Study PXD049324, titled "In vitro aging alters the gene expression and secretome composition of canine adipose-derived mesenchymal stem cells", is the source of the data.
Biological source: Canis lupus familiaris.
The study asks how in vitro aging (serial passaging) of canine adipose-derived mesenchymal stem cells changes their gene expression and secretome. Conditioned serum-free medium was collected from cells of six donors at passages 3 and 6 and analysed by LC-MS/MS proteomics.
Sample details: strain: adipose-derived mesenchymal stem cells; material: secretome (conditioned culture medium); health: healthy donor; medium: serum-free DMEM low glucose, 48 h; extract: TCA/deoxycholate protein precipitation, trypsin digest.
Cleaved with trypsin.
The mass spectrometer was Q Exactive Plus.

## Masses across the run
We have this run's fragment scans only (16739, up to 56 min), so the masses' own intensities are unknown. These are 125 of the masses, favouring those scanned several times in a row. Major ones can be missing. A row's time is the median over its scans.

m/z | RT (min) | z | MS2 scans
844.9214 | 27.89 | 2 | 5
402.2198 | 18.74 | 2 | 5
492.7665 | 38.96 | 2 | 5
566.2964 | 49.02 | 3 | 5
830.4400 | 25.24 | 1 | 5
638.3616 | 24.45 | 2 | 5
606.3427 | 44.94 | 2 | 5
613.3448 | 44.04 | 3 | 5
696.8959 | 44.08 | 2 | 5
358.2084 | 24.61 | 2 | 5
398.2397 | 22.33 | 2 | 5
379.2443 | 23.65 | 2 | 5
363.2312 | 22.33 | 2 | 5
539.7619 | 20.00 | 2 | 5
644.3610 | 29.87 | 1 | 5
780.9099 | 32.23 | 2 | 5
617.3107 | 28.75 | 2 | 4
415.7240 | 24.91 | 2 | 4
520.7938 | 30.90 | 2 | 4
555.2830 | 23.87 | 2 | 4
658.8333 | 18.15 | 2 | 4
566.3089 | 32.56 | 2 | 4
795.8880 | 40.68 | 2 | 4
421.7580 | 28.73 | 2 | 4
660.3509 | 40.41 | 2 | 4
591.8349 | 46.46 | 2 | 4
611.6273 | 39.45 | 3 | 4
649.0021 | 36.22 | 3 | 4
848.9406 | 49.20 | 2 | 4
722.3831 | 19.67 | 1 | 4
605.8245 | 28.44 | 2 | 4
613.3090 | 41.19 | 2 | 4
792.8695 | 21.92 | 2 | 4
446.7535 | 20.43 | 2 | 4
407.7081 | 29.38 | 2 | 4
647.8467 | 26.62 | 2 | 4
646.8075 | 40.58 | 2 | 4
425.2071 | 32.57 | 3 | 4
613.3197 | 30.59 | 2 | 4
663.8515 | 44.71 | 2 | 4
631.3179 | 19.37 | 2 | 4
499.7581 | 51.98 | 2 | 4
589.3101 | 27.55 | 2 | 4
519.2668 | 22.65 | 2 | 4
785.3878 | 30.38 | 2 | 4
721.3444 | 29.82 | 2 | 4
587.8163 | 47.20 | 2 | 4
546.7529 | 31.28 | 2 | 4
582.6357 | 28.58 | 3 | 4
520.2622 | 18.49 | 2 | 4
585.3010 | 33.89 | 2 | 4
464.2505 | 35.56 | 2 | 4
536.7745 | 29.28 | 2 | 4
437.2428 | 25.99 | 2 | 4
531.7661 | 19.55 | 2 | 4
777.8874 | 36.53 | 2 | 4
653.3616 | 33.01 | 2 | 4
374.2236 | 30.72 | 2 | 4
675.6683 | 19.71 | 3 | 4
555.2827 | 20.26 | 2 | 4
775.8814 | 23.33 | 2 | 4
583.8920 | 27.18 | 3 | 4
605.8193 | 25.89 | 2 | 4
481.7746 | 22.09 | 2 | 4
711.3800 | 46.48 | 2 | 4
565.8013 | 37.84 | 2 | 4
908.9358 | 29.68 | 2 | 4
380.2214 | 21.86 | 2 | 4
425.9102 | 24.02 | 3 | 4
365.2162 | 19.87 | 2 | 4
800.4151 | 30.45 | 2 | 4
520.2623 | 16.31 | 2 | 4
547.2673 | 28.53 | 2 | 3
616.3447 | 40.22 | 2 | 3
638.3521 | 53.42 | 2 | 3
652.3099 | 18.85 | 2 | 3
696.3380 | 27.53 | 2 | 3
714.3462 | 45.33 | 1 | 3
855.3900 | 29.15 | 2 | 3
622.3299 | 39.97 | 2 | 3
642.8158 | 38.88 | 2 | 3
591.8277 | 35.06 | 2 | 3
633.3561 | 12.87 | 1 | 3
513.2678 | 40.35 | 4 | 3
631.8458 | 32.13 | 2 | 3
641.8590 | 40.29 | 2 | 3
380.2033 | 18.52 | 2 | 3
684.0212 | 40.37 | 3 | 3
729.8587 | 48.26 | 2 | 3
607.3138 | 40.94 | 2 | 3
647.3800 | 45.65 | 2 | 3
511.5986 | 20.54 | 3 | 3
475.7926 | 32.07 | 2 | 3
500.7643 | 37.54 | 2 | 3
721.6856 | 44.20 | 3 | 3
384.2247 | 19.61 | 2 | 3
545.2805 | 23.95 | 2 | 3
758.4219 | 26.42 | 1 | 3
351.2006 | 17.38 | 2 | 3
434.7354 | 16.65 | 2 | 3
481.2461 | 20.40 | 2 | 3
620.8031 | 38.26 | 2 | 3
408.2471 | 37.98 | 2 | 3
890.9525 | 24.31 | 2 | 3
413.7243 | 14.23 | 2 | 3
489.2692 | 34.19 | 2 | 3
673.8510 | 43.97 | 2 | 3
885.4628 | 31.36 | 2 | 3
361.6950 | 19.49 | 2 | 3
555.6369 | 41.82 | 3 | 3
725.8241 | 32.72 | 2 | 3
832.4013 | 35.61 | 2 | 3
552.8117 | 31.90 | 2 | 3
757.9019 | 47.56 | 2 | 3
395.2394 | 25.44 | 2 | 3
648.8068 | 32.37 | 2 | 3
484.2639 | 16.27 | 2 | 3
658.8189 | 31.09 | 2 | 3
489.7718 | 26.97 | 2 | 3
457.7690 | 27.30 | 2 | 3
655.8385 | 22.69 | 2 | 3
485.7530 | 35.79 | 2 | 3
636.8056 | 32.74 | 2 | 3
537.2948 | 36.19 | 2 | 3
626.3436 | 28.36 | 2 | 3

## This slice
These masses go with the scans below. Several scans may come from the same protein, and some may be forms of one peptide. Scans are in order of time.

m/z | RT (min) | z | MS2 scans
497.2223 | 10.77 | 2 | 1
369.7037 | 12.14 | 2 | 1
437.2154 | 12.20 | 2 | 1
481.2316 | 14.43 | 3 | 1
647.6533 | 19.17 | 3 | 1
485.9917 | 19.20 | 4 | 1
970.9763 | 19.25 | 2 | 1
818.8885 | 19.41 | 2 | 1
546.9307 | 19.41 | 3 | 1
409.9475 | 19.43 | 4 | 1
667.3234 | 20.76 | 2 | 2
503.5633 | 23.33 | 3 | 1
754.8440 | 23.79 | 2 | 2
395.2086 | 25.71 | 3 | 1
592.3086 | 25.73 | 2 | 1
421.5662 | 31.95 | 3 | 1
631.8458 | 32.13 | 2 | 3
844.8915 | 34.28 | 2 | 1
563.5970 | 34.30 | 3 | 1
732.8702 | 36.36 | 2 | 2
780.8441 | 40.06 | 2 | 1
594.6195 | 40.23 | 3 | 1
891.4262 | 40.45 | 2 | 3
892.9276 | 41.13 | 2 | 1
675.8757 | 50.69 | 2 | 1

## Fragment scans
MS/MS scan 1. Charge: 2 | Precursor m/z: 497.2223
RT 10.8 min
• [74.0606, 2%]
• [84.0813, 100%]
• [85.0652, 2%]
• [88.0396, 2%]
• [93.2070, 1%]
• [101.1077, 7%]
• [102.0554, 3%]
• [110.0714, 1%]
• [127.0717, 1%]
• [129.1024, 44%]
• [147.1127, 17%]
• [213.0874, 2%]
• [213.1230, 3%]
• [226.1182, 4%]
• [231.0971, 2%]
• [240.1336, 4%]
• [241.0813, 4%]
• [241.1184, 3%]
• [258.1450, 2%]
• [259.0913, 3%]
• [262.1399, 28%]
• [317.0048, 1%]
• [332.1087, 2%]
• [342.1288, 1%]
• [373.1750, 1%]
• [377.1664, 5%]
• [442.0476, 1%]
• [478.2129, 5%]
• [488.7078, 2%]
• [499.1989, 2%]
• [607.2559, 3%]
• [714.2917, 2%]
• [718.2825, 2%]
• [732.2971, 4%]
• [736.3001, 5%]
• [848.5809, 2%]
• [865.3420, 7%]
Peak identities:
147.1127: y1+
262.1399: y2+
377.1664: y3+
478.2129: y4+
607.2559: y5+
736.3001: y6+
865.3420: y7+
258.1450: b2+
732.2971: b6+
129.1024: y1-H2O+
231.0971: y4-NH3++
718.2825: y6-H2O+
240.1336: b2-H2O+
241.1184: b2-NH3+
499.1989: b4-NH3+
714.2917: b6-H2O+
101.1077: a1+
488.7078: p-NH3++
332.1087: int. TDD
74.0606: immonium T
84.0813: immonium K-NH3
88.0396: immonium D
102.0554: immonium E
Plausible peptides: {"KEEETDDK": "high"}
From: Adipocyte enhancer-binding protein 1 (AEBP1, A0A8I3NCZ1)

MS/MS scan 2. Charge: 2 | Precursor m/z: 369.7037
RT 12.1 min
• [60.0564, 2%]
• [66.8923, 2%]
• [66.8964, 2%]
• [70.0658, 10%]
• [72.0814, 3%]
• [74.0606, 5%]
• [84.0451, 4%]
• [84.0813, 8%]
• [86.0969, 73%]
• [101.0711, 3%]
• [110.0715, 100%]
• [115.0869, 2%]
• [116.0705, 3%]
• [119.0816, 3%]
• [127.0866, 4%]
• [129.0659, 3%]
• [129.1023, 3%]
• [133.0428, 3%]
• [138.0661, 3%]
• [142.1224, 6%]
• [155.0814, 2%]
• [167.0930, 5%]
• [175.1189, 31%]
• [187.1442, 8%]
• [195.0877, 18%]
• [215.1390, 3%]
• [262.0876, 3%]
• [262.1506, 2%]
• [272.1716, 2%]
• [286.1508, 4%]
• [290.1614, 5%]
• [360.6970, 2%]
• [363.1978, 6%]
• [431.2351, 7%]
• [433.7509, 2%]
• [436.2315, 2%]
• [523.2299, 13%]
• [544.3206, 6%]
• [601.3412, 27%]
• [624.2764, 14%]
Peak identities:
175.1189: y1+
431.2351: y4+
544.3206: y5+
601.3412: y6+
195.0877: b2+
436.2315: b5+
286.1508: y2-NH3+
290.1614: b3-H2O+
167.0930: a2+
360.6970: p-H2O++
129.0659: int. GA
84.0451: immonium Q-NH3
86.0969: immonium L/I
101.0711: immonium Q
110.0715: immonium H
Plausible peptides: {"HGLGAQR": "high"}
From: Adipocyte enhancer-binding protein 1 (AEBP1, A0A8I3NCZ1)

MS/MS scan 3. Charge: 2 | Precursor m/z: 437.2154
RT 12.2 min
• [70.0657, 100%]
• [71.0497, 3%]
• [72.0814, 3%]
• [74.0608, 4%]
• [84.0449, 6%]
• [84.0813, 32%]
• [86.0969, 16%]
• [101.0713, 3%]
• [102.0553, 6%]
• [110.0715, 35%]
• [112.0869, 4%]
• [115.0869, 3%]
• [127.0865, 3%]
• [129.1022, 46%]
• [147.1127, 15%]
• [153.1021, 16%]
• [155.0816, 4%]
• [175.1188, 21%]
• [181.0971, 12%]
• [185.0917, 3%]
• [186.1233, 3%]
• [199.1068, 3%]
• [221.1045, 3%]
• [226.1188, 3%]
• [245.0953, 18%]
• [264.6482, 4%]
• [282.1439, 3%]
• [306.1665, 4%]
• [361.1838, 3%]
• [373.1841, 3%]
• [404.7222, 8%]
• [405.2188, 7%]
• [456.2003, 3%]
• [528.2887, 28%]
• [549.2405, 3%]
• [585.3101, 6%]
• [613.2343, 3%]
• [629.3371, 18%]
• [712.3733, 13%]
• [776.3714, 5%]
Peak identities:
175.1188: y1+
528.2887: y4+
264.6482: y4++
629.3371: y5+
776.3714: y6+
245.0953: b2+
306.1665: y5-H2O++
712.3733: y6-CH4SO+
181.0971: b2-CH4SO+
282.1439: b3-CH4SO+
405.2188: p-CH4SO++
199.1068: int. TP
226.1188: int. PQ
70.0657: immonium P
74.0608: immonium T
84.0449: immonium Q-NH3
101.0713: immonium Q
112.0869: immonium R-NH3
Plausible peptides: {"PM(ox)TPQQR": "fairly high"}
From: Adipocyte enhancer-binding protein 1 (AEBP1, A0A8I3NCZ1)

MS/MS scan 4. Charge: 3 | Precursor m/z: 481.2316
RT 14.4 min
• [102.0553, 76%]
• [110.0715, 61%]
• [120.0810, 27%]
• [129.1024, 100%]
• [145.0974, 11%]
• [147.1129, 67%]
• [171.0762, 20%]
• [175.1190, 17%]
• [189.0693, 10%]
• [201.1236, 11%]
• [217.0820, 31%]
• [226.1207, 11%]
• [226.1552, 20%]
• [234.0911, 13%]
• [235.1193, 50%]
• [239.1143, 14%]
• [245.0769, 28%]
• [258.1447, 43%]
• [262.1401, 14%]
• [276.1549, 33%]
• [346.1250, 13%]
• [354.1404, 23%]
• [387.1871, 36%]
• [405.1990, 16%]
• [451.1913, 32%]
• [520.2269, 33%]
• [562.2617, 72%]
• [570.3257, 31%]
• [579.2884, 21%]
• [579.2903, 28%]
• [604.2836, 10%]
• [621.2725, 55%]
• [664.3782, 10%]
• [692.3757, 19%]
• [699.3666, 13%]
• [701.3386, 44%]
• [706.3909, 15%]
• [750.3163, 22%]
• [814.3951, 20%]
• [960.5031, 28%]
Peak identities:
147.1129: y1+
276.1549: y2+
405.1990: y3+
520.2269: y4+
621.2725: y5+
750.3163: y6+
226.1552: b2+
579.2884: b5+
692.3757: b6+
129.1024: y1-H2O+
258.1447: y2-H2O+
387.1871: y3-H2O+
562.2617: b5-NH3+
664.3782: a6+
217.0820: int. TD
235.1193: int. PH
239.1143: int. HT
245.0769: int. DE
346.1250: int. ETD
354.1404: int. HTD
451.1913: int. PHTD
102.0553: immonium E
110.0715: immonium H
Plausible peptides: {"KPHTDLETDEEK": "high"}
From: Adipocyte enhancer-binding protein 1 (AEBP1, A0A8I3NCZ1)

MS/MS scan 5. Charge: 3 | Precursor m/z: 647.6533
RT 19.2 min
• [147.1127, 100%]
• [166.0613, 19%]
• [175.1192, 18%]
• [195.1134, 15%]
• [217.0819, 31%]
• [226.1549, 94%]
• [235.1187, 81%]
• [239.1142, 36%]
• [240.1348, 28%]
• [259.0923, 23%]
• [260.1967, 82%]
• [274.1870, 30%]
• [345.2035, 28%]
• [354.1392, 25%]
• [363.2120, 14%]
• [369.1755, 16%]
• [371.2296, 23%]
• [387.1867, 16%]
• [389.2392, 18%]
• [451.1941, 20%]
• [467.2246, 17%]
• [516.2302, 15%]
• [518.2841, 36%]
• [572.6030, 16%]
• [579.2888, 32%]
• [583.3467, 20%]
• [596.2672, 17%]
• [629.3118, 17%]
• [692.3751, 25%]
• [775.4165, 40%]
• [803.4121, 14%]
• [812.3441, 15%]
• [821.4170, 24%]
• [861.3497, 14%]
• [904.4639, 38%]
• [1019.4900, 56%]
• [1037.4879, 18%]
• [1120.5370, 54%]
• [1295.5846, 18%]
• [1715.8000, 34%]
Against scan 4, this peptide measures about 499.27 Da heavier. Recurring here: that scan's b2+, b5+, b6+ and y1+. Shifted by that mass: scan 4's y2+ to 775.4165 (y6+ here), y3+ to 904.4639 (y7+ here), y4+ to 1019.4900 (y8+ here), y5+ to 1120.5370 (y9+ here).
Peak identities:
147.1127: y1+
260.1967: y2+
389.2392: y3+
518.2841: y4+
775.4165: y6+
904.4639: y7+
1019.4900: y8+
1120.5370: y9+
1715.8000: y14+
572.6030: y14+++
226.1549: b2+
363.2120: b3+
579.2888: b5+
692.3751: b6+
821.4170: b7+
1037.4879: b9+
1295.5846: b11+
371.2296: y3-H2O+
345.2035: b3-H2O+
803.4121: b7-H2O+
217.0819: int. TD
235.1187: int. PH
239.1142: int. HT
259.0923: int. EE
354.1392: int. HTD
369.1755: int. EEK-H2O
387.1867: int. EEK
451.1941: int. PHTD
467.2246: int. HTDL
516.2302: int. EEKE
Plausible peptides: {"KPHTDLETDEEKEELK": "high"}
From: Adipocyte enhancer-binding protein 1 (AEBP1, A0A8I3NCZ1)

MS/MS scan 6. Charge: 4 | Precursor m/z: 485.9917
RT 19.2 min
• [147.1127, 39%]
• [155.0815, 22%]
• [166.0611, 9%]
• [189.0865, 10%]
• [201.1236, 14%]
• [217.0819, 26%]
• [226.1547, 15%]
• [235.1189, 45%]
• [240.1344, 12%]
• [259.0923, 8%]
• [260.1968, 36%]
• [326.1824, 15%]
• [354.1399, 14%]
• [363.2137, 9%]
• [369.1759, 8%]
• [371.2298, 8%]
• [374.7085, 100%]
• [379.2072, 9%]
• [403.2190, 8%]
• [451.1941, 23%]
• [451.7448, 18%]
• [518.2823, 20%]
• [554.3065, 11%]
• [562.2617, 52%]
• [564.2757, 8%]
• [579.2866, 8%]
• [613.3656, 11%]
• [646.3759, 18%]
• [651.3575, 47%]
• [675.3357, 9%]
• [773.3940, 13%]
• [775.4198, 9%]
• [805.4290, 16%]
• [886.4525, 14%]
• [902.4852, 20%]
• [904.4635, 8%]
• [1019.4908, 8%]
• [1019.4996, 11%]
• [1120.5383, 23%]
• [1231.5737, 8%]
Same neutral mass as scan 5, in a different charge state and at about the same time. Shared peaks include scan 5's b5+, y1+, y2+, y4+, y6+, y7+, y8+ and y9+.
Peak identities:
147.1127: y1+
260.1968: y2+
518.2823: y4+
646.3759: y5+
775.4198: y6+
904.4635: y7+
1019.4908: y8+
1120.5383: y9+
226.1547: b2+
363.2137: b3+
579.2866: b5+
371.2298: y3-H2O+
379.2072: y6-H2O++
886.4525: y7-H2O+
1231.5737: y10-H2O+
562.2617: b5-NH3+
354.1399: int. HTD
451.1941: int. PHTD
564.2757: int. PHTDL
Plausible peptides: {"KPHTDLETDEEKEELK": "high"}
From: Adipocyte enhancer-binding protein 1 (AEBP1, A0A8I3NCZ1)

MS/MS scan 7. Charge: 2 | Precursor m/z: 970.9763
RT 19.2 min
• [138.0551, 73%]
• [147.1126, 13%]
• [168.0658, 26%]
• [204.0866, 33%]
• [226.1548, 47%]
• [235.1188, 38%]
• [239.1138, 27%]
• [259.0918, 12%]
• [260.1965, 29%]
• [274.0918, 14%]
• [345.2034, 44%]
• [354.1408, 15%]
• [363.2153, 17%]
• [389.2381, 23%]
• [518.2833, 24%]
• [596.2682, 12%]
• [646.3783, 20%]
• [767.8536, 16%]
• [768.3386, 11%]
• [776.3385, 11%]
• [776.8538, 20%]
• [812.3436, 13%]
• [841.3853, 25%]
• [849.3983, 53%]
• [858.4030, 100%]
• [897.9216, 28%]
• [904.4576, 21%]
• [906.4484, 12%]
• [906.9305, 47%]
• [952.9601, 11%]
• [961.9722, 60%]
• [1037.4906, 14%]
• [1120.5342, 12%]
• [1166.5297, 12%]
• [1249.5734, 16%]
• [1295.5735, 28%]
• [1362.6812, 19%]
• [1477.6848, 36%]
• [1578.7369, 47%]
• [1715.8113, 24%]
Same neutral mass as scan 5, in a different charge state and at about the same time. Shared peaks include that scan's b11+, y1+, y2+, y3+, y4+, y7+, y9+ and y14+.
Peak identities:
147.1126: y1+
260.1965: y2+
389.2381: y3+
518.2833: y4+
646.3783: y5+
904.4576: y7+
1120.5342: y9+
1249.5734: y10+
1362.6812: y11+
1477.6848: y12+
1578.7369: y13+
1715.8113: y14+
858.4030: y14++
906.9305: y15++
226.1548: b2+
363.2153: b3+
1037.4906: b9+
1166.5297: b10+
1295.5735: b11+
776.8538: b13++
841.3853: b14++
897.9216: b15++
849.3983: y14-H2O++
345.2034: b3-H2O+
767.8536: b13-H2O++
768.3386: b13-NH3++
961.9722: p-H2O++
235.1188: int. PH
239.1138: int. HT
259.0918: int. EE
354.1408: int. HTD
Plausible peptides: {"KPHTDLETDEEKEELK": "high"}
From: Adipocyte enhancer-binding protein 1 (AEBP1, A0A8I3NCZ1)

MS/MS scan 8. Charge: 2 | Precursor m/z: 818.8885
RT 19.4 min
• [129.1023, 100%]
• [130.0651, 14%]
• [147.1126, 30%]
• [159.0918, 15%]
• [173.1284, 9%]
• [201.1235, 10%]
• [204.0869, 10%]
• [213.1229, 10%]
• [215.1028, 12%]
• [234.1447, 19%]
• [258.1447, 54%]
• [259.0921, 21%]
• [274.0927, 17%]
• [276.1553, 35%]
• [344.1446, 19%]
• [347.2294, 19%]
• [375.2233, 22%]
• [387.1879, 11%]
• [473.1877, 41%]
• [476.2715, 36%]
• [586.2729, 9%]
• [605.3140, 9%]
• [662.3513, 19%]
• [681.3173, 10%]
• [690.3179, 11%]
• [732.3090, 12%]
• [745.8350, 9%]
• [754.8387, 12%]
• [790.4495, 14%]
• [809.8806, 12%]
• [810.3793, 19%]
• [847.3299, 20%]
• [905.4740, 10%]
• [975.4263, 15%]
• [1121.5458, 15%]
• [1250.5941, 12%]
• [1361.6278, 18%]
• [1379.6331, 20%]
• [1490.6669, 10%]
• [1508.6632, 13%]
Against scan 1, the neutral mass is about 643.33 Da heavier. Recurring here: that scan's b2+, b6+ and y1+. Moved by the same mass: scan 1's y2+ to 905.4740 (y7+ here), y4+ to 1121.5458 (y9+ here), y5+ to 1250.5941 (y10+ here), y6+ to 1379.6331 (y11+ here), y7+ to 1508.6632 (y12+ here).
Peak identities:
147.1126: y1+
276.1553: y2+
375.2233: y3+
476.2715: y4+
662.3513: y5+
790.4495: y6+
905.4740: y7+
1121.5458: y9+
1250.5941: y10+
1379.6331: y11+
690.3179: y11++
1508.6632: y12+
754.8387: y12++
258.1447: b2+
387.1879: b3+
732.3090: b6+
847.3299: b7+
975.4263: b8+
1361.6278: b11+
681.3173: b11++
1490.6669: b12+
745.8350: b12++
129.1023: y1-H2O+
809.8806: p-H2O++
810.3793: p-NH3++
173.1284: int. TV-CO
201.1235: int. TV
259.0921: int. EE
159.0918: immonium W
Plausible peptides: {"KEEETDDKWTVEK": "high"}
From: Adipocyte enhancer-binding protein 1 (AEBP1, A0A8I3NCZ1)

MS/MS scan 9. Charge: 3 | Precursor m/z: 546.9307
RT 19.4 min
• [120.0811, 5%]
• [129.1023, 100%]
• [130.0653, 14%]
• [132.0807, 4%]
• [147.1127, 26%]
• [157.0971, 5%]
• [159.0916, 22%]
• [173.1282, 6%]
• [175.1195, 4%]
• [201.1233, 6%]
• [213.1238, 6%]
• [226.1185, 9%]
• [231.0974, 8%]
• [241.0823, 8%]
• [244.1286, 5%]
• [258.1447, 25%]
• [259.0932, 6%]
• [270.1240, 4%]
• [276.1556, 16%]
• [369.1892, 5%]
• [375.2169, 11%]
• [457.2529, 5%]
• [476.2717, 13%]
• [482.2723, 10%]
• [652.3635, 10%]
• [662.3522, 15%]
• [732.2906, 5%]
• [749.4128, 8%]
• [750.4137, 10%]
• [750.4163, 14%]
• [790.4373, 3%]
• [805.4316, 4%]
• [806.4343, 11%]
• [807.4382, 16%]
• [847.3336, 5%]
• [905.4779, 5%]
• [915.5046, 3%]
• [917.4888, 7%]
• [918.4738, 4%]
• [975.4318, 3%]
Peak identities:
147.1127: y1+
276.1556: y2+
476.2717: y4+
662.3522: y5+
790.4373: y6+
905.4779: y7+
258.1447: b2+
847.3336: b7+
975.4318: b8+
129.1023: y1-H2O+
159.0916: immonium W
Plausible peptides: {"KEEETDDKWTVEK as its M+2 isotope": "high"}
From: Adipocyte enhancer-binding protein 1 (AEBP1, A0A8I3NCZ1)

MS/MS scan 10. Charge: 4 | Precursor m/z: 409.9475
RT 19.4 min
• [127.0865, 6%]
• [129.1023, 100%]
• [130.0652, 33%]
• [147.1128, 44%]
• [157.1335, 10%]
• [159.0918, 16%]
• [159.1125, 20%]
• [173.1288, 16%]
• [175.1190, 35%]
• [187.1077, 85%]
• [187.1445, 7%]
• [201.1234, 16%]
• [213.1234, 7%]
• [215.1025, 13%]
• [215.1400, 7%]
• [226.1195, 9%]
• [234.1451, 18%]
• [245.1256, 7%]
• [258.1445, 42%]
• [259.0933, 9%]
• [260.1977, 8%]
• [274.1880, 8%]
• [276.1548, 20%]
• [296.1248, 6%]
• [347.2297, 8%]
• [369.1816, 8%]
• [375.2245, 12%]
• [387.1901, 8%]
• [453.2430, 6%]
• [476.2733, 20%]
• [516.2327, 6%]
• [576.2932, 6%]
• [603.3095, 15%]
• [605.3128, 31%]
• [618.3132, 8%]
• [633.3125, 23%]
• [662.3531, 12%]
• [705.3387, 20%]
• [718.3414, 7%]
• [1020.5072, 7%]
Same neutral mass as scan 8, in a different charge state and at about the same time. Recurring here: that scan's b2+, b3+, y1+, y2+, y3+, y4+ and y5+.
Peak identities:
147.1128: y1+
276.1548: y2+
375.2245: y3+
476.2733: y4+
662.3531: y5+
453.2430: y7++
1020.5072: y8+
258.1445: b2+
387.1901: b3+
516.2327: b4+
129.1023: y1-H2O+
369.1816: b3-H2O+
159.0918: immonium W
Plausible peptides: {"KEEETDDKWTVEK": "high"}
From: Adipocyte enhancer-binding protein 1 (AEBP1, A0A8I3NCZ1)

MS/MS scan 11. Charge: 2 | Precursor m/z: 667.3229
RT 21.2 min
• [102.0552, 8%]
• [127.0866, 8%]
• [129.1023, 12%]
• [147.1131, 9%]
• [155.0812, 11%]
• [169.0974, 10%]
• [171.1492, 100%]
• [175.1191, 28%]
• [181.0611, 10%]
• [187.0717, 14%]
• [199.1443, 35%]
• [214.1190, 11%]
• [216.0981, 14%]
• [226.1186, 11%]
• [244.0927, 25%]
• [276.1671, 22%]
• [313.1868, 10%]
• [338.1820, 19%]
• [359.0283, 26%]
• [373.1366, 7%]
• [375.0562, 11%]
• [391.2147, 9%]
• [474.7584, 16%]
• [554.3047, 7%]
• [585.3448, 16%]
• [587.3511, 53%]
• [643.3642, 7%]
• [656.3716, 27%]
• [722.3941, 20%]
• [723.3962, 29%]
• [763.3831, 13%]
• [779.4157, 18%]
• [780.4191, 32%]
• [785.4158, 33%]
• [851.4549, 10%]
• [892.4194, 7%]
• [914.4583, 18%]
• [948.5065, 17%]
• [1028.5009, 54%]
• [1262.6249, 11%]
Peak identities:
175.1191: y1+
276.1671: y2+
763.3831: y6+
892.4194: y7+
199.1443: b2+
313.1868: b3+
171.1492: a2+
373.1366: int. NEE
102.0552: immonium E
Plausible peptides: {"VVNEEC(cam)P(ox)TITR": "medium"}
From: Adipocyte enhancer-binding protein 1 (AEBP1, A0A8I3NCZ1), if the peptide is right

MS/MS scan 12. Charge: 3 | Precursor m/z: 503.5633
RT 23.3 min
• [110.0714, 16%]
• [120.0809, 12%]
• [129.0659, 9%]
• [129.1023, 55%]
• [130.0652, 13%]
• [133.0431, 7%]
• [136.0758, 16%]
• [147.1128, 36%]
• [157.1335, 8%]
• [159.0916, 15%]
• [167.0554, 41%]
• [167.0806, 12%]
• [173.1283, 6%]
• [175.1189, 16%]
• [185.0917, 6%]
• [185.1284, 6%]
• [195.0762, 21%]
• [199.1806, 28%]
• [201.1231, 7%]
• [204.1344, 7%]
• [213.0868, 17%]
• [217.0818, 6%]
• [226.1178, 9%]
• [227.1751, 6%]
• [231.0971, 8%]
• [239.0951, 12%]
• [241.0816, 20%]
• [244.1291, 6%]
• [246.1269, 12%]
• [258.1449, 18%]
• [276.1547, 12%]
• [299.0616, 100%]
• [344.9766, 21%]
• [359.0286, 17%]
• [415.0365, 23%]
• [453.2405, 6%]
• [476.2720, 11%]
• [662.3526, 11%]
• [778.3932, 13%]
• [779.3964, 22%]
Against scan 10, this peptide measures about 128.09 Da lighter. Recurring here: scan 10's y1+, y2+, y4+, y5+ and y7++.
Peak identities:
147.1128: y1+
276.1547: y2+
476.2720: y4+
662.3526: y5+
453.2405: y7++
129.1023: y1-H2O+
258.1449: y2-H2O+
241.0816: b2-H2O+
231.0971: a2+
159.0916: immonium W
Plausible peptides: {"EEETDDKWTVEK": "fairly high"}
From: Adipocyte enhancer-binding protein 1 (AEBP1, A0A8I3NCZ1)

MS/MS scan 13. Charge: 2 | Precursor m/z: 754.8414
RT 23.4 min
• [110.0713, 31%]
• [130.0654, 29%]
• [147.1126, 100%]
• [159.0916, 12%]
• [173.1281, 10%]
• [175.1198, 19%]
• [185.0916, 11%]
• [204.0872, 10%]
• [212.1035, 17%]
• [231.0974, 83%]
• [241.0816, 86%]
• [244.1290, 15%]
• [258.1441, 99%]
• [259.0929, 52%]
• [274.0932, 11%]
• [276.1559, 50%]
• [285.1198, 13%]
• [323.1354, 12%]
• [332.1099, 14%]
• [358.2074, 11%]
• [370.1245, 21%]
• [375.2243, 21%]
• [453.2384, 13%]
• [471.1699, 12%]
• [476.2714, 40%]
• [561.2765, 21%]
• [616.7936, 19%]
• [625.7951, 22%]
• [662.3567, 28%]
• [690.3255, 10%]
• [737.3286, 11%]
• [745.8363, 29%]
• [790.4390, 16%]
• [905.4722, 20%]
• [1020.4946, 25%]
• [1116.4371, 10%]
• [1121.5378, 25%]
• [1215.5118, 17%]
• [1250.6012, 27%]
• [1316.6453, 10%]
Same neutral mass as scan 12, at another charge and at about the same time. Shared peaks include scan 12's y1+, y2+, y4+, y5+ and y7++.
Peak identities:
147.1126: y1+
276.1559: y2+
375.2243: y3+
476.2714: y4+
662.3567: y5+
790.4390: y6+
905.4722: y7+
453.2384: y7++
1020.4946: y8+
1121.5378: y9+
561.2765: y9++
1250.6012: y10+
625.7951: y10++
690.3255: y11++
259.0929: b2+
258.1441: y2-H2O+
616.7936: y10-H2O++
241.0816: b2-H2O+
370.1245: b3-H2O+
471.1699: b4-H2O+
1116.4371: b9-H2O+
1215.5118: b10-H2O+
231.0974: a2+
745.8363: p-H2O++
244.1290: int. DK
332.1099: int. TDD
159.0916: immonium W
Plausible peptides: {"EEETDDKWTVEK": "high"}
From: Adipocyte enhancer-binding protein 1 (AEBP1, A0A8I3NCZ1)

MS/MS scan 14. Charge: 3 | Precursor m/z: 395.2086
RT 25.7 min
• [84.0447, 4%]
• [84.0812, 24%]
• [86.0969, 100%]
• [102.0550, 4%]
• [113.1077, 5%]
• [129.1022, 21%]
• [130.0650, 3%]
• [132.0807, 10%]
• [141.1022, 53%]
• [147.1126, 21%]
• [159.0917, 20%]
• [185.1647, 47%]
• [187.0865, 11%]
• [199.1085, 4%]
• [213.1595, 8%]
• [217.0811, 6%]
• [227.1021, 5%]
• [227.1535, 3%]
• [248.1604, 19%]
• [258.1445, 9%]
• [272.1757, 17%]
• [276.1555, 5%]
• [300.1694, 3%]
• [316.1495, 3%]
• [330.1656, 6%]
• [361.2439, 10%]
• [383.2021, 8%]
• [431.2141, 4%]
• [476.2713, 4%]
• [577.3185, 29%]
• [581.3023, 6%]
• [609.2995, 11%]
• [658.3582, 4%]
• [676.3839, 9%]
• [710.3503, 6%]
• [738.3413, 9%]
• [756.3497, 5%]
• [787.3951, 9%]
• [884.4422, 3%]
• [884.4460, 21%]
Peak identities:
147.1126: y1+
276.1555: y2+
658.3582: y5+
787.3951: y6+
884.4460: y7+
300.1694: b2+
129.1022: y1-H2O+
258.1445: y2-H2O+
272.1757: a2+
383.2021: int. PER
609.2995: int. PERPE
738.3413: int. PERPEE
84.0447: immonium E-H2O
84.0812: immonium K-NH3
86.0969: immonium L/I
102.0550: immonium E
159.0917: immonium W
Plausible peptides: {"LWPERPEEK": "high"}
From: Adipocyte enhancer-binding protein 1 (AEBP1, A0A8I3NCZ1)

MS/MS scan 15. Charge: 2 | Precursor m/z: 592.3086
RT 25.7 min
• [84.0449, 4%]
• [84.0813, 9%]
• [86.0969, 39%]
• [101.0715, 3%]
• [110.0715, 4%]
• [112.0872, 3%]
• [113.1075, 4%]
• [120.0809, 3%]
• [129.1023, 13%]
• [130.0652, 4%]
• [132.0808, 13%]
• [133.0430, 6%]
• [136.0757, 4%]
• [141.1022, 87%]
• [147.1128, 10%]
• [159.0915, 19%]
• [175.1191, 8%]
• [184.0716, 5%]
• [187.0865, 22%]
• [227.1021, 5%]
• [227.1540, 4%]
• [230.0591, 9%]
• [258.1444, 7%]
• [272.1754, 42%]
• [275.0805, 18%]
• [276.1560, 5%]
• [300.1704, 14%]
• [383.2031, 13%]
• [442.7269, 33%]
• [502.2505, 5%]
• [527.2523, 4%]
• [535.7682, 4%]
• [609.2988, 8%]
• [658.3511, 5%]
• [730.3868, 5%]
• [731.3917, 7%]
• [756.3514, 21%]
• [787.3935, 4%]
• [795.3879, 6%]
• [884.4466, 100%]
The same neutral mass as scan 14, in a different charge state and at about the same time. Shared peaks include that scan's b2+, y1+, y2+, y5+, y6+ and y7+.
Peak identities:
147.1128: y1+
276.1560: y2+
502.2505: y4+
658.3511: y5+
787.3935: y6+
884.4466: y7+
442.7269: y7++
535.7682: y8++
300.1704: b2+
129.1023: y1-H2O+
258.1444: y2-H2O+
527.2523: y8-NH3++
272.1754: a2+
227.1021: int. PE
383.2031: int. PER
609.2988: int. PERPE
84.0449: immonium E-H2O
84.0813: immonium K-NH3
86.0969: immonium L/I
112.0872: immonium R-NH3
159.0915: immonium W
Plausible peptides: {"LWPERPEEK": "high"}
From: Adipocyte enhancer-binding protein 1 (AEBP1, A0A8I3NCZ1)

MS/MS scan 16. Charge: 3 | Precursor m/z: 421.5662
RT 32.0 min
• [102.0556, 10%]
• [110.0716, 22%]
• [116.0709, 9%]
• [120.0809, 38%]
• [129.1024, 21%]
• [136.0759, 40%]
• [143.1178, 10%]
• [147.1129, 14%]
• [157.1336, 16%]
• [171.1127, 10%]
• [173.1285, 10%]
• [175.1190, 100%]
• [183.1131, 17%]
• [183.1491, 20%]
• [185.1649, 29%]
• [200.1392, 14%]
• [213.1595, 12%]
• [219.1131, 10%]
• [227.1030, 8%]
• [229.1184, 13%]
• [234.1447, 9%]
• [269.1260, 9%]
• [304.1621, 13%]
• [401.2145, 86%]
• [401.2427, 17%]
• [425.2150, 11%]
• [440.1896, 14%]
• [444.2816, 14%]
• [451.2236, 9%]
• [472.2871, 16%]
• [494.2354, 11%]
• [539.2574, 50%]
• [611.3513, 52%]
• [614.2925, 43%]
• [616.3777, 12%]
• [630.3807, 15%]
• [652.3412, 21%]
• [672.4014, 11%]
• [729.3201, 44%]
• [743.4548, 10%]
Peak identities:
175.1190: y1+
304.1621: y2+
401.2145: y3+
611.3513: y5+
425.2150: b4+
539.2574: b5+
652.3412: b6+
440.1896: int. PNNN
102.0556: immonium E
Plausible peptides: {"VPNNNLPIPER": "high"}
From: Adipocyte enhancer-binding protein 1 (AEBP1, A0A8I3NCZ1)

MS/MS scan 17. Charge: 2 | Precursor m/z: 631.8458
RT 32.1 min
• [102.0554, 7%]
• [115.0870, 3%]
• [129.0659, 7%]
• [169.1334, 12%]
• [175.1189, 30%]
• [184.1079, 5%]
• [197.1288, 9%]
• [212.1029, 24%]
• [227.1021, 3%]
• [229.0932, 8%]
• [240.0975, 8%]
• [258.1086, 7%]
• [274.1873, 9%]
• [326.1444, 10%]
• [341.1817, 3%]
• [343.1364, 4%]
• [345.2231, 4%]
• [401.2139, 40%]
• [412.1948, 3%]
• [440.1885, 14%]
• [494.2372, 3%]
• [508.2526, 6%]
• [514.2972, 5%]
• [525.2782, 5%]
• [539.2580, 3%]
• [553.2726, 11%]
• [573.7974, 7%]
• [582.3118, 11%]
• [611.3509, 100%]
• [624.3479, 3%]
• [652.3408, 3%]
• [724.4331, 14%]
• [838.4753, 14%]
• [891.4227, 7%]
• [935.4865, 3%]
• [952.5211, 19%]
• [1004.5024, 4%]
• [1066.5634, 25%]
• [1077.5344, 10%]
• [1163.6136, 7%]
The same neutral mass as scan 16, in a different charge state and at about the same time. Recurring here: that scan's b5+, b6+, y1+, y3+ and y5+.
Peak identities:
175.1189: y1+
401.2139: y3+
514.2972: y4+
611.3509: y5+
724.4331: y6+
838.4753: y7+
952.5211: y8+
1066.5634: y9+
1163.6136: y10+
582.3118: y10++
197.1288: b2+
539.2580: b5+
652.3408: b6+
935.4865: y8-NH3+
573.7974: y10-NH3++
169.1334: a2+
624.3479: a6+
184.1079: int. PN-CO
212.1029: int. PN
227.1021: int. PE
229.0932: int. NN
326.1444: int. PNN
343.1364: int. NNN
440.1885: int. PNNN
553.2726: int. PNNNL
102.0554: immonium E
Plausible peptides: {"VPNNNLPIPER": "high"}
From: Adipocyte enhancer-binding protein 1 (AEBP1, A0A8I3NCZ1)

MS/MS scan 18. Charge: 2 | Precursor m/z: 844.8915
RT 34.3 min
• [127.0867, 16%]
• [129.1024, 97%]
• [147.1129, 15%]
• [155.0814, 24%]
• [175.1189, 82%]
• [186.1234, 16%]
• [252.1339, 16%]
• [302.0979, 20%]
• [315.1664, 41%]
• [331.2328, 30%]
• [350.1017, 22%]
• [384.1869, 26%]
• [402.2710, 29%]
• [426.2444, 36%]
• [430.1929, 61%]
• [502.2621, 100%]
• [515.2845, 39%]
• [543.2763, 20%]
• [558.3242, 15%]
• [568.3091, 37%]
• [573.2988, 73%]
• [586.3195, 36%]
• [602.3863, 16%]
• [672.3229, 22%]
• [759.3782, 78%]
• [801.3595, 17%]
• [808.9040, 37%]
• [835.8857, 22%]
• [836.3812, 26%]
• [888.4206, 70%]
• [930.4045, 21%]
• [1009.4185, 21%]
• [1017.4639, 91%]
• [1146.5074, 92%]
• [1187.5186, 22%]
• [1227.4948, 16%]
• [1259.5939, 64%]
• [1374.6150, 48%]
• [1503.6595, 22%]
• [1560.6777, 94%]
Peak identities:
175.1189: y1+
502.2621: y4+
573.2988: y5+
759.3782: y6+
888.4206: y7+
1017.4639: y8+
1146.5074: y9+
1259.5939: y10+
1374.6150: y11+
1503.6595: y12+
1560.6777: y13+
186.1234: b2+
315.1664: b3+
430.1929: b4+
543.2763: b5+
672.3229: b6+
801.3595: b7+
930.4045: b8+
1187.5186: b10+
515.2845: a5+
835.8857: p-H2O++
836.3812: p-NH3++
302.0979: int. GED
Plausible peptides: {"KGEDLEEEWAPTER": "high"}
From: Adipocyte enhancer-binding protein 1 (AEBP1, A0A8I3NCZ1)

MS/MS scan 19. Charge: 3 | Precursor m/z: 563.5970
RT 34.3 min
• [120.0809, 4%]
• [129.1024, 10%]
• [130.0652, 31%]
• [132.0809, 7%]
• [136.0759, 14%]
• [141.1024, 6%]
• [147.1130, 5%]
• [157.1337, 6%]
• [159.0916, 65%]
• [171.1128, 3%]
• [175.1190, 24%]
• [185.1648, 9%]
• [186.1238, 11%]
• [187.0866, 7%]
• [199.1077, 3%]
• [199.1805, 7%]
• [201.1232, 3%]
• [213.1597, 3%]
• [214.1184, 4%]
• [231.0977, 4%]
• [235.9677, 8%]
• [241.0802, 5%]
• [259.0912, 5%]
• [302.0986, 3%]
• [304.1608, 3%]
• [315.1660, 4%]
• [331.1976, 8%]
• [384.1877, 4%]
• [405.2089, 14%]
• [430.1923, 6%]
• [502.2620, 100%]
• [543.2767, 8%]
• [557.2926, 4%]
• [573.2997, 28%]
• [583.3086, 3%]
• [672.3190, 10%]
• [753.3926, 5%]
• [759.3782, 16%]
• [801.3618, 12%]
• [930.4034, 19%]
The same neutral mass as scan 18, at another charge and at about the same time. Shared peaks include that scan's b5+, b6+, b7+, b8+, y1+, y4+, y5+ and y6+.
Peak identities:
175.1190: y1+
304.1608: y2+
405.2089: y3+
502.2620: y4+
573.2997: y5+
759.3782: y6+
186.1238: b2+
315.1660: b3+
430.1923: b4+
543.2767: b5+
672.3190: b6+
801.3618: b7+
930.4034: b8+
171.1128: int. PT-CO
199.1077: int. PT
231.0977: int. TE
241.0802: int. EE-H2O
259.0912: int. EE
302.0986: int. GED
159.0916: immonium W
Plausible peptides: {"KGEDLEEEWAPTER": "high"}
From: Adipocyte enhancer-binding protein 1 (AEBP1, A0A8I3NCZ1)

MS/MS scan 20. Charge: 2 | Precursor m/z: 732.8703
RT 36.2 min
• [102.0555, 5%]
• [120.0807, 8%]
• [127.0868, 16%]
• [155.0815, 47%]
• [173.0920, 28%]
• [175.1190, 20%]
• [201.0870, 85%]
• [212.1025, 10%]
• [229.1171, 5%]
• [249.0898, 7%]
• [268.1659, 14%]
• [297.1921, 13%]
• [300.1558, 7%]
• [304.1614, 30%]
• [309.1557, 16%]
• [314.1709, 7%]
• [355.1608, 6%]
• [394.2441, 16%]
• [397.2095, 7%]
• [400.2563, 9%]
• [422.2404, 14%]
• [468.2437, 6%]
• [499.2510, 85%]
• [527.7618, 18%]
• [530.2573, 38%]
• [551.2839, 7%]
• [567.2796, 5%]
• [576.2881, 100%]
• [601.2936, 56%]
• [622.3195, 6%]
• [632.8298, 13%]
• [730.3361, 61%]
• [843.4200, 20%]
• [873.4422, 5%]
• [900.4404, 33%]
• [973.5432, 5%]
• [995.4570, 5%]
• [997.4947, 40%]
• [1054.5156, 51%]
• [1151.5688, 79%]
Peak identities:
175.1190: y1+
304.1614: y2+
530.2573: y4+
601.2936: y5+
730.3361: y6+
843.4200: y7+
900.4404: y8+
997.4947: y9+
499.2510: y9++
1054.5156: y10+
527.7618: y10++
1151.5688: y11+
576.2881: y11++
632.8298: y12++
201.0870: b2+
314.1709: b3+
468.2437: b5+
622.3195: b7+
567.2796: y11-H2O++
173.0920: a2+
127.0868: int. PG-CO
155.0815: int. PG
212.1025: int. GPG
268.1659: int. LPG
300.1558: int. GLE
309.1557: int. PGPG
397.2095: int. ELPG
422.2404: int. PGPGL
551.2839: int. PGPGLE
102.0555: immonium E
Plausible peptides: {"AELPGPGLEAPEER": "high"}
From: Adipocyte enhancer-binding protein 1 (AEBP1, A0A8I3NCZ1)

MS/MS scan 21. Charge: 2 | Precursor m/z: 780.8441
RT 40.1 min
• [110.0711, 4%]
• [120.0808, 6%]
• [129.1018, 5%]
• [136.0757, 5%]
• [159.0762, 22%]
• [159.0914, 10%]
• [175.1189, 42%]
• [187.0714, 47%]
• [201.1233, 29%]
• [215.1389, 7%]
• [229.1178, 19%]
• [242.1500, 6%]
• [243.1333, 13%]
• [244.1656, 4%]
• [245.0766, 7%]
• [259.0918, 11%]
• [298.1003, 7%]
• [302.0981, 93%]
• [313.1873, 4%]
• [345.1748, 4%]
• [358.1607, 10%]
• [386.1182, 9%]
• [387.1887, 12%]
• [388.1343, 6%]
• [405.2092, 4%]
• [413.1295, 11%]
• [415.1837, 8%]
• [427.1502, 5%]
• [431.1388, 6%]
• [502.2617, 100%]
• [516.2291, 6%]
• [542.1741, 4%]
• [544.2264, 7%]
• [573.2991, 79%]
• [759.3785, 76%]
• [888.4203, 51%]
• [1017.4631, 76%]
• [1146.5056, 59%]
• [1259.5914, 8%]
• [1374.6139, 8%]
Against scan 18, the neutral mass is about 128.09 Da lighter. Shared peaks include scan 18's y4+, y5+, y6+, y7+, y8+, y9+, y10+ and y11+. Shifted by that mass: scan 18's b3+ to 187.0714 (b2+ here), b4+ to 302.0981 (b3+ here), b5+ to 415.1837 (b4+ here), b6+ to 544.2264 (b5+ here).
Peak identities:
175.1189: y1+
405.2092: y3+
502.2617: y4+
573.2991: y5+
759.3785: y6+
888.4203: y7+
1017.4631: y8+
1146.5056: y9+
1259.5914: y10+
1374.6139: y11+
187.0714: b2+
302.0981: b3+
415.1837: b4+
544.2264: b5+
159.0762: a2+
387.1887: a4+
516.2291: a5+
201.1233: int. DL-CO
215.1389: int. LE-CO
229.1178: int. DL
243.1333: int. LE
245.0766: int. ED
259.0918: int. EE
358.1607: int. EDL
388.1343: int. EEE
159.0914: immonium W
Plausible peptides: {"GEDLEEEWAPTER": "high"}
From: Adipocyte enhancer-binding protein 1 (AEBP1, A0A8I3NCZ1)

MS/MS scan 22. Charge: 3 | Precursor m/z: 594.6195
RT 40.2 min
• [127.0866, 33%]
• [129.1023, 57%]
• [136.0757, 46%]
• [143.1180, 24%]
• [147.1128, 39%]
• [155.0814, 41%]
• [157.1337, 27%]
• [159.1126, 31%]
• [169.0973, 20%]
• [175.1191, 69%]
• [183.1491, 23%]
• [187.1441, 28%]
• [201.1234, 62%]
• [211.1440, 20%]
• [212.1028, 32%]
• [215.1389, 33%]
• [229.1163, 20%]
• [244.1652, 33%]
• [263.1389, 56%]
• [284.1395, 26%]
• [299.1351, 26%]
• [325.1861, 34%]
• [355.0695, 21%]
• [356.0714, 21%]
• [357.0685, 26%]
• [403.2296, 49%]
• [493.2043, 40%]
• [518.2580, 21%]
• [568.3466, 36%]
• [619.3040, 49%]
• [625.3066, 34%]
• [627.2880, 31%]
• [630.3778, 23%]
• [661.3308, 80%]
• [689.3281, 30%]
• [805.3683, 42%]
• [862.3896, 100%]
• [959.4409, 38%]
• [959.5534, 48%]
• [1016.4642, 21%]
Peak identities:
175.1191: y1+
403.2296: y3+
518.2580: y4+
619.3040: y5+
805.3683: y7+
862.3896: y8+
959.4409: y9+
1016.4642: y10+
169.0973: b2+
212.1028: int. GPG
299.1351: int. PSN
325.1861: int. LGPG
Plausible peptides: {"APSNPWLGPGGETDVER": "high"}
From: Adipocyte enhancer-binding protein 1 (AEBP1, A0A8I3NCZ1)

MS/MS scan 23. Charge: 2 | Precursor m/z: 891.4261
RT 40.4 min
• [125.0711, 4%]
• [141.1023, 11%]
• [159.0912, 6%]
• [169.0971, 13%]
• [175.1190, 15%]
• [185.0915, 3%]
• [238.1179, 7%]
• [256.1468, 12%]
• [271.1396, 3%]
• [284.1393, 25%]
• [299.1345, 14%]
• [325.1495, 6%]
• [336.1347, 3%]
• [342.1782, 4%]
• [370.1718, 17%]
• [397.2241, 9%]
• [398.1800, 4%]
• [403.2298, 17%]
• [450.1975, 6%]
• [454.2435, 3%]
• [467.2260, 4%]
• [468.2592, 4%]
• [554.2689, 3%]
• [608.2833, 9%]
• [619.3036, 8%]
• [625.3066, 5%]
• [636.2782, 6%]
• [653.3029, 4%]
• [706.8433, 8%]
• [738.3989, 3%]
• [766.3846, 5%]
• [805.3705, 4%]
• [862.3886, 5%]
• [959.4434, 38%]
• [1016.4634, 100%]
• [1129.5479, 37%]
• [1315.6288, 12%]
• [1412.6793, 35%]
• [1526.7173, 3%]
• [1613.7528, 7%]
The same neutral mass as scan 22, at another charge and at about the same time. The peaks in common include that scan's b2+, y1+, y3+, y5+, y7+, y8+, y9+ and y10+.
Peak identities:
175.1190: y1+
403.2298: y3+
619.3036: y5+
805.3705: y7+
862.3886: y8+
959.4434: y9+
1016.4634: y10+
1129.5479: y11+
1315.6288: y12+
1412.6793: y13+
706.8433: y13++
1526.7173: y14+
1613.7528: y15+
169.0971: b2+
370.1718: b4+
467.2260: b5+
653.3029: b6+
766.3846: b7+
238.1179: b3-H2O+
450.1975: b5-NH3+
636.2782: b6-NH3+
141.1023: a2+
342.1782: a4+
625.3066: a6+
185.0915: int. PS
284.1393: int. PW
299.1345: int. PSN
397.2241: int. PWL
398.1800: int. NPW
454.2435: int. PWLG
159.0912: immonium W
Plausible peptides: {"APSNPWLGPGGETDVER": "high"}
From: Adipocyte enhancer-binding protein 1 (AEBP1, A0A8I3NCZ1)

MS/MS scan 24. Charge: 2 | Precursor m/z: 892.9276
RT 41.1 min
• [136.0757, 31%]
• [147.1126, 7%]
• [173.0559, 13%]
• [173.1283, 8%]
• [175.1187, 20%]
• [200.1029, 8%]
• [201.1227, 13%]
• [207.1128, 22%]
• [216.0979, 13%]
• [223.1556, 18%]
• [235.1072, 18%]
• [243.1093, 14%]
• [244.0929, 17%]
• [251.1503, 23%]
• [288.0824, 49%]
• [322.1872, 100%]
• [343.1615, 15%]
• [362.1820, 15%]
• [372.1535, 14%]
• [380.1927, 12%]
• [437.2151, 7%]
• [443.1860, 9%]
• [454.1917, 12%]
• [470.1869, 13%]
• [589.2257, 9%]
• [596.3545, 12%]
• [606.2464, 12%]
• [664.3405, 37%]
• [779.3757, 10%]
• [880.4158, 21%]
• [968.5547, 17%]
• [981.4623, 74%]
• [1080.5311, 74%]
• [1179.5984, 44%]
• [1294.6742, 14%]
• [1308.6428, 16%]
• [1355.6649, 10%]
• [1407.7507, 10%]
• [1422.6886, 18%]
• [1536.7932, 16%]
Peak identities:
175.1187: y1+
322.1872: y2+
437.2151: y3+
664.3405: y5+
880.4158: y7+
981.4623: y8+
1080.5311: y9+
1179.5984: y10+
1308.6428: y11+
1422.6886: y12+
235.1072: b2+
606.2464: b5+
589.2257: b5-NH3+
207.1128: a2+
173.1283: int. VT-CO
200.1029: int. AQ
201.1227: int. VT
216.0979: int. NE-CO
243.1093: int. QN
244.0929: int. NE
343.1615: int. NEV
372.1535: int. QNE
443.1860: int. AQNE
136.0757: immonium Y
Plausible peptides: {"YAQNEVVTTDNLDFR": "high"}
From: Adipocyte enhancer-binding protein 1 (AEBP1, A0A8I3NCZ1)

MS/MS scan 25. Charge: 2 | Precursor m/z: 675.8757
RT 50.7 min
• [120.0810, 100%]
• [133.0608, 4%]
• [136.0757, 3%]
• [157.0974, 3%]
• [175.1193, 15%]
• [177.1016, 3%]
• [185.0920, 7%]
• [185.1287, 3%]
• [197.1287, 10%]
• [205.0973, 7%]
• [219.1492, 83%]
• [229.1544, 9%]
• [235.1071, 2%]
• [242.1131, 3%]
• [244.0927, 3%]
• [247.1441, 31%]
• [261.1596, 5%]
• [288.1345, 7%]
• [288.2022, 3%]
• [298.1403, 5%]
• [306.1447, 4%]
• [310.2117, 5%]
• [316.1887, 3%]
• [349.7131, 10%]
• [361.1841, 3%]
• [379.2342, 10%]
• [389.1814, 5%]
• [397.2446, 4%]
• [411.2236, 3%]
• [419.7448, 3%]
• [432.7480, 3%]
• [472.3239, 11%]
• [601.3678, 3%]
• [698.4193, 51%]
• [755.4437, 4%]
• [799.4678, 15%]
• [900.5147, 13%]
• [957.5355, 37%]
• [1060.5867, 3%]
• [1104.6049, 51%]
Peak identities:
175.1193: y1+
288.2022: y2+
472.3239: y4+
601.3678: y5+
698.4193: y6+
349.7131: y6++
799.4678: y7+
900.5147: y8+
957.5355: y9+
1104.6049: y10+
247.1441: b2+
219.1492: a2+
177.1016: int. FG-CO
185.1287: int. AI
205.0973: int. FG
288.1345: int. FGT-H2O
298.1403: int. PEA
306.1447: int. FGT
411.2236: int. PEAI
120.0810: immonium F
Plausible peptides: {"FVFGTTPEAILR": "high"}
From: Thrombospondin-1 (THBS1, A0A8I3PPU8)

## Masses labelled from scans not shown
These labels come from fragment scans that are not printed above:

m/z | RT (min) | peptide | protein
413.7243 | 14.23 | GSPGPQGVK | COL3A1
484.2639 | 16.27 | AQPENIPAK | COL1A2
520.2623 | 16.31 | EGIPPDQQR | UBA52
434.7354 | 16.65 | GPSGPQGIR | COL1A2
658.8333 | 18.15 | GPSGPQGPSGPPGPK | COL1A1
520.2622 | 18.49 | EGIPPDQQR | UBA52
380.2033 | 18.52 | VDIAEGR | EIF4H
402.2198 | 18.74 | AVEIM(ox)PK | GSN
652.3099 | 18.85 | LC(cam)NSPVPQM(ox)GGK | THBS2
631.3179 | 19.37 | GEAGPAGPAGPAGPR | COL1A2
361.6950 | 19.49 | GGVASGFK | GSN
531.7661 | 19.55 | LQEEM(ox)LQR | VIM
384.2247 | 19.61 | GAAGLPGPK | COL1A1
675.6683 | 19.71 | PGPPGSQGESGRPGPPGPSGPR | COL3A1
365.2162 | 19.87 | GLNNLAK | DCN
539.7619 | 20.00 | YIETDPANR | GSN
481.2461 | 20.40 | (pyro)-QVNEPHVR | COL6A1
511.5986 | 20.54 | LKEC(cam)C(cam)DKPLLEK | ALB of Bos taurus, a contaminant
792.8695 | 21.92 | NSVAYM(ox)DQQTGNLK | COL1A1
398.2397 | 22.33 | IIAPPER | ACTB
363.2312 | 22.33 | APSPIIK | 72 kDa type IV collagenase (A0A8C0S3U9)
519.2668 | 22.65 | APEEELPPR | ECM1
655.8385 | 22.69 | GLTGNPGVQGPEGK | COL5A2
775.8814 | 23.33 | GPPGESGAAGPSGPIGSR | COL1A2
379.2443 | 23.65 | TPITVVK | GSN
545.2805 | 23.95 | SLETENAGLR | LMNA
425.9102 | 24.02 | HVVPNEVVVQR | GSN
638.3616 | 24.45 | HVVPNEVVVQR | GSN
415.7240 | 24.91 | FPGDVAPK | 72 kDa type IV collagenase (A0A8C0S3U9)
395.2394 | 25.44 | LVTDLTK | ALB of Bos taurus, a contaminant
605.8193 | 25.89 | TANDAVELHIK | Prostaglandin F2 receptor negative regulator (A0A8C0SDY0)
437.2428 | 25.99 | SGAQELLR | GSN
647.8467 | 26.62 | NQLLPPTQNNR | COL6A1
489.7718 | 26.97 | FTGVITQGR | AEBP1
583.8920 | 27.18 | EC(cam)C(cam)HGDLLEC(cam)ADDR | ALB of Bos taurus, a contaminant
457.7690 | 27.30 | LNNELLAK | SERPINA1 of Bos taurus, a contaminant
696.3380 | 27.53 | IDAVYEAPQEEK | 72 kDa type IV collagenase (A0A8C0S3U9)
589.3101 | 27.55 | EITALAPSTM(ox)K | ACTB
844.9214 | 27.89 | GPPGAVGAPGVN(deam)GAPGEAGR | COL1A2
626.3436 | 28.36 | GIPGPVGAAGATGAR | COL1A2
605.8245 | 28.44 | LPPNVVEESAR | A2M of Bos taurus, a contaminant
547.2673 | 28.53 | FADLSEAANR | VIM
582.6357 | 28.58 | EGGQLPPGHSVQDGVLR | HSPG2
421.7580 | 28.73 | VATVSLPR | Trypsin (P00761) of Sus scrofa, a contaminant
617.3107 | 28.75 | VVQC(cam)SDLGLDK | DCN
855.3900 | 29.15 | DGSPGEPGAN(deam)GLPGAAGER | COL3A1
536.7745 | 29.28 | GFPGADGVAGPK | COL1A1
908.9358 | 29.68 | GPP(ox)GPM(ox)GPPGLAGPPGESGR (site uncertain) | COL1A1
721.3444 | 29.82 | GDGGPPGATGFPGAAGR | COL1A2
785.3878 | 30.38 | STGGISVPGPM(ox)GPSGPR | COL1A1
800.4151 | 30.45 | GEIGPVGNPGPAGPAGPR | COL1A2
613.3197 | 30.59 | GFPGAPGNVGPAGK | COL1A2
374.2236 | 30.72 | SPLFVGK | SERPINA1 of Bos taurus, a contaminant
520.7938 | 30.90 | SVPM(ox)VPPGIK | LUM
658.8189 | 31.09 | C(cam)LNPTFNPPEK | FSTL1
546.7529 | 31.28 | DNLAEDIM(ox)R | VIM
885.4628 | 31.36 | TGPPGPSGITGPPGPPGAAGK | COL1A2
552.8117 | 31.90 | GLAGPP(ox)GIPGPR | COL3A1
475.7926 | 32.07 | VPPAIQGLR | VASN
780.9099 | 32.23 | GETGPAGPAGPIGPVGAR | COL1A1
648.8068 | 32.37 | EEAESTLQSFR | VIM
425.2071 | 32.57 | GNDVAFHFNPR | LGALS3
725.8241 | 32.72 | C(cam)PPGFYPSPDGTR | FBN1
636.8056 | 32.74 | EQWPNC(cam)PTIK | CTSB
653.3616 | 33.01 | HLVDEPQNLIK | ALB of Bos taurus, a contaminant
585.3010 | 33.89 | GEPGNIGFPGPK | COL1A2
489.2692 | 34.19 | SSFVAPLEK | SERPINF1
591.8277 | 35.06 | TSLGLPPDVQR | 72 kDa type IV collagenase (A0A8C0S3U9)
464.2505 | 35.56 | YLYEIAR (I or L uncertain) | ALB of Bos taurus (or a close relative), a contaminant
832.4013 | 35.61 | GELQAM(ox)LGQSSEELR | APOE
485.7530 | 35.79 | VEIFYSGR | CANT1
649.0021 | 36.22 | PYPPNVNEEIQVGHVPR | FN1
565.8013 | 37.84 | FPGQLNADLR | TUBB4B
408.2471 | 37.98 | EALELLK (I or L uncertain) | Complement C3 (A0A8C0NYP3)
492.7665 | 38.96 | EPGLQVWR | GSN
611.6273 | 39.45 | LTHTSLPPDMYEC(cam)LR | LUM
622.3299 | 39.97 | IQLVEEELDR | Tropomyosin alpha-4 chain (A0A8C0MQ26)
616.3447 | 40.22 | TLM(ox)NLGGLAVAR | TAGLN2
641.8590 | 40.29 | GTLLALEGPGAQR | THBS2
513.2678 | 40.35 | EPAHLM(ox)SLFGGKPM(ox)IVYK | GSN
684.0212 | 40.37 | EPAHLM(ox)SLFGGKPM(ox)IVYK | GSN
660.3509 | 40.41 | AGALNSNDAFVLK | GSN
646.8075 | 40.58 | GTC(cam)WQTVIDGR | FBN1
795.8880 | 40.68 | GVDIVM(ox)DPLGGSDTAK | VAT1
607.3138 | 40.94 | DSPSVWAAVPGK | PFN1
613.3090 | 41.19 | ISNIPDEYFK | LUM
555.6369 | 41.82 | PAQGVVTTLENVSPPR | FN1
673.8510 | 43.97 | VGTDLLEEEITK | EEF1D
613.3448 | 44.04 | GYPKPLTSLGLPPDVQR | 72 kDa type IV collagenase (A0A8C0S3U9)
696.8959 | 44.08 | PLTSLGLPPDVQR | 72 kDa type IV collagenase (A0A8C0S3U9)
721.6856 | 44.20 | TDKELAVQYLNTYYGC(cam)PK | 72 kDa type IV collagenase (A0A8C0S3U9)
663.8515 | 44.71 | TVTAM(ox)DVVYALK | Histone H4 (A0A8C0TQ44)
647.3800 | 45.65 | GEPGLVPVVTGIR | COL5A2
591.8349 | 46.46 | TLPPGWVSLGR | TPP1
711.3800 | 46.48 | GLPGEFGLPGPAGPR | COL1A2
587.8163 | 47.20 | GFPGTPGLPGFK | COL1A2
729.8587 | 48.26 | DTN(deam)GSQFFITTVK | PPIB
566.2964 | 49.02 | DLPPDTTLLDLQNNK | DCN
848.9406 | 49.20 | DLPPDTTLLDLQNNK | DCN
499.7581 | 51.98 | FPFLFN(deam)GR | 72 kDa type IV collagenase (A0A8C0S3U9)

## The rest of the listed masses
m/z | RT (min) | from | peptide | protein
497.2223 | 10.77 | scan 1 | KEEETDDK | AEBP1
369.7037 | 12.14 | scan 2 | HGLGAQR | AEBP1
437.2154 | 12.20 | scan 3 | PM(ox)TPQQR | AEBP1
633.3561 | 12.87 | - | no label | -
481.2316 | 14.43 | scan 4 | KPHTDLETDEEK | AEBP1
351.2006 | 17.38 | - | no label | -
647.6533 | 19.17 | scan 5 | KPHTDLETDEEKEELK | AEBP1
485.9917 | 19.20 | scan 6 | KPHTDLETDEEKEELK | AEBP1
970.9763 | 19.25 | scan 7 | KPHTDLETDEEKEELK | AEBP1
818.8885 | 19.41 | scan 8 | KEEETDDKWTVEK | AEBP1
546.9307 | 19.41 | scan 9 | KEEETDDKWTVEK as its M+2 isotope | AEBP1
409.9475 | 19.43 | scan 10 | KEEETDDKWTVEK | AEBP1
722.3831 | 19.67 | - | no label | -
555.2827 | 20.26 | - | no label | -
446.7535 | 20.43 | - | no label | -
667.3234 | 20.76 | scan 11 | VVNEEC(cam)P(ox)TITR (uncertain) | AEBP1, if the peptide is right
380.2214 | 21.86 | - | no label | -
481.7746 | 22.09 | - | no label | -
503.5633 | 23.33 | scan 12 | EEETDDKWTVEK | AEBP1
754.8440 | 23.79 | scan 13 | EEETDDKWTVEK | AEBP1
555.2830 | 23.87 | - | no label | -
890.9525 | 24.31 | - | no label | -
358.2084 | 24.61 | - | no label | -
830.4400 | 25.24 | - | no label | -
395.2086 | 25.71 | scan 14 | LWPERPEEK | AEBP1
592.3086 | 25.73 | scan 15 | LWPERPEEK | AEBP1
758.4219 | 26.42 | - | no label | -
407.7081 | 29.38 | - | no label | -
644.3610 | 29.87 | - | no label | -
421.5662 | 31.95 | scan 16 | VPNNNLPIPER | AEBP1
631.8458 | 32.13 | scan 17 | VPNNNLPIPER | AEBP1
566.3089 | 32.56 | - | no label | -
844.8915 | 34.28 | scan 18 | KGEDLEEEWAPTER | AEBP1
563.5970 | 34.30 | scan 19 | KGEDLEEEWAPTER | AEBP1
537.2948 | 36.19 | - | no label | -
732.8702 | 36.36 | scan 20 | AELPGPGLEAPEER | AEBP1
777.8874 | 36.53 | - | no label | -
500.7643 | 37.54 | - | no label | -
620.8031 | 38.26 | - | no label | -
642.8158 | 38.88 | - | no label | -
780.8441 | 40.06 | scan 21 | GEDLEEEWAPTER | AEBP1
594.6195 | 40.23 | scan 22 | APSNPWLGPGGETDVER | AEBP1
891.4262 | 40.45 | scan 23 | APSNPWLGPGGETDVER | AEBP1
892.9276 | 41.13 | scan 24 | YAQNEVVTTDNLDFR | AEBP1
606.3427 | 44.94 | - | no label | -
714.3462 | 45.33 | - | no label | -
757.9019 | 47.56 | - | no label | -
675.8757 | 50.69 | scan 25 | FVFGTTPEAILR | THBS1
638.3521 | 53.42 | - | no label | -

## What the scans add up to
- Scans 1, 2, 3, 4, 5, 6, 7, 8, 9, 10, 12, 13, 14, 15, 16, 17, 18, 19, 20, 21, 22, 23 and 24: 14 peptides of Adipocyte enhancer-binding protein 1 (AEBP1, A0A8I3NCZ1). These scans cover residues 427-443, 491-513, 552-567, 575-587, 596-609, 635-641, 776-790, 949-959 and 1237-1243 of its 1375 residues. Scan 11 may belong here too.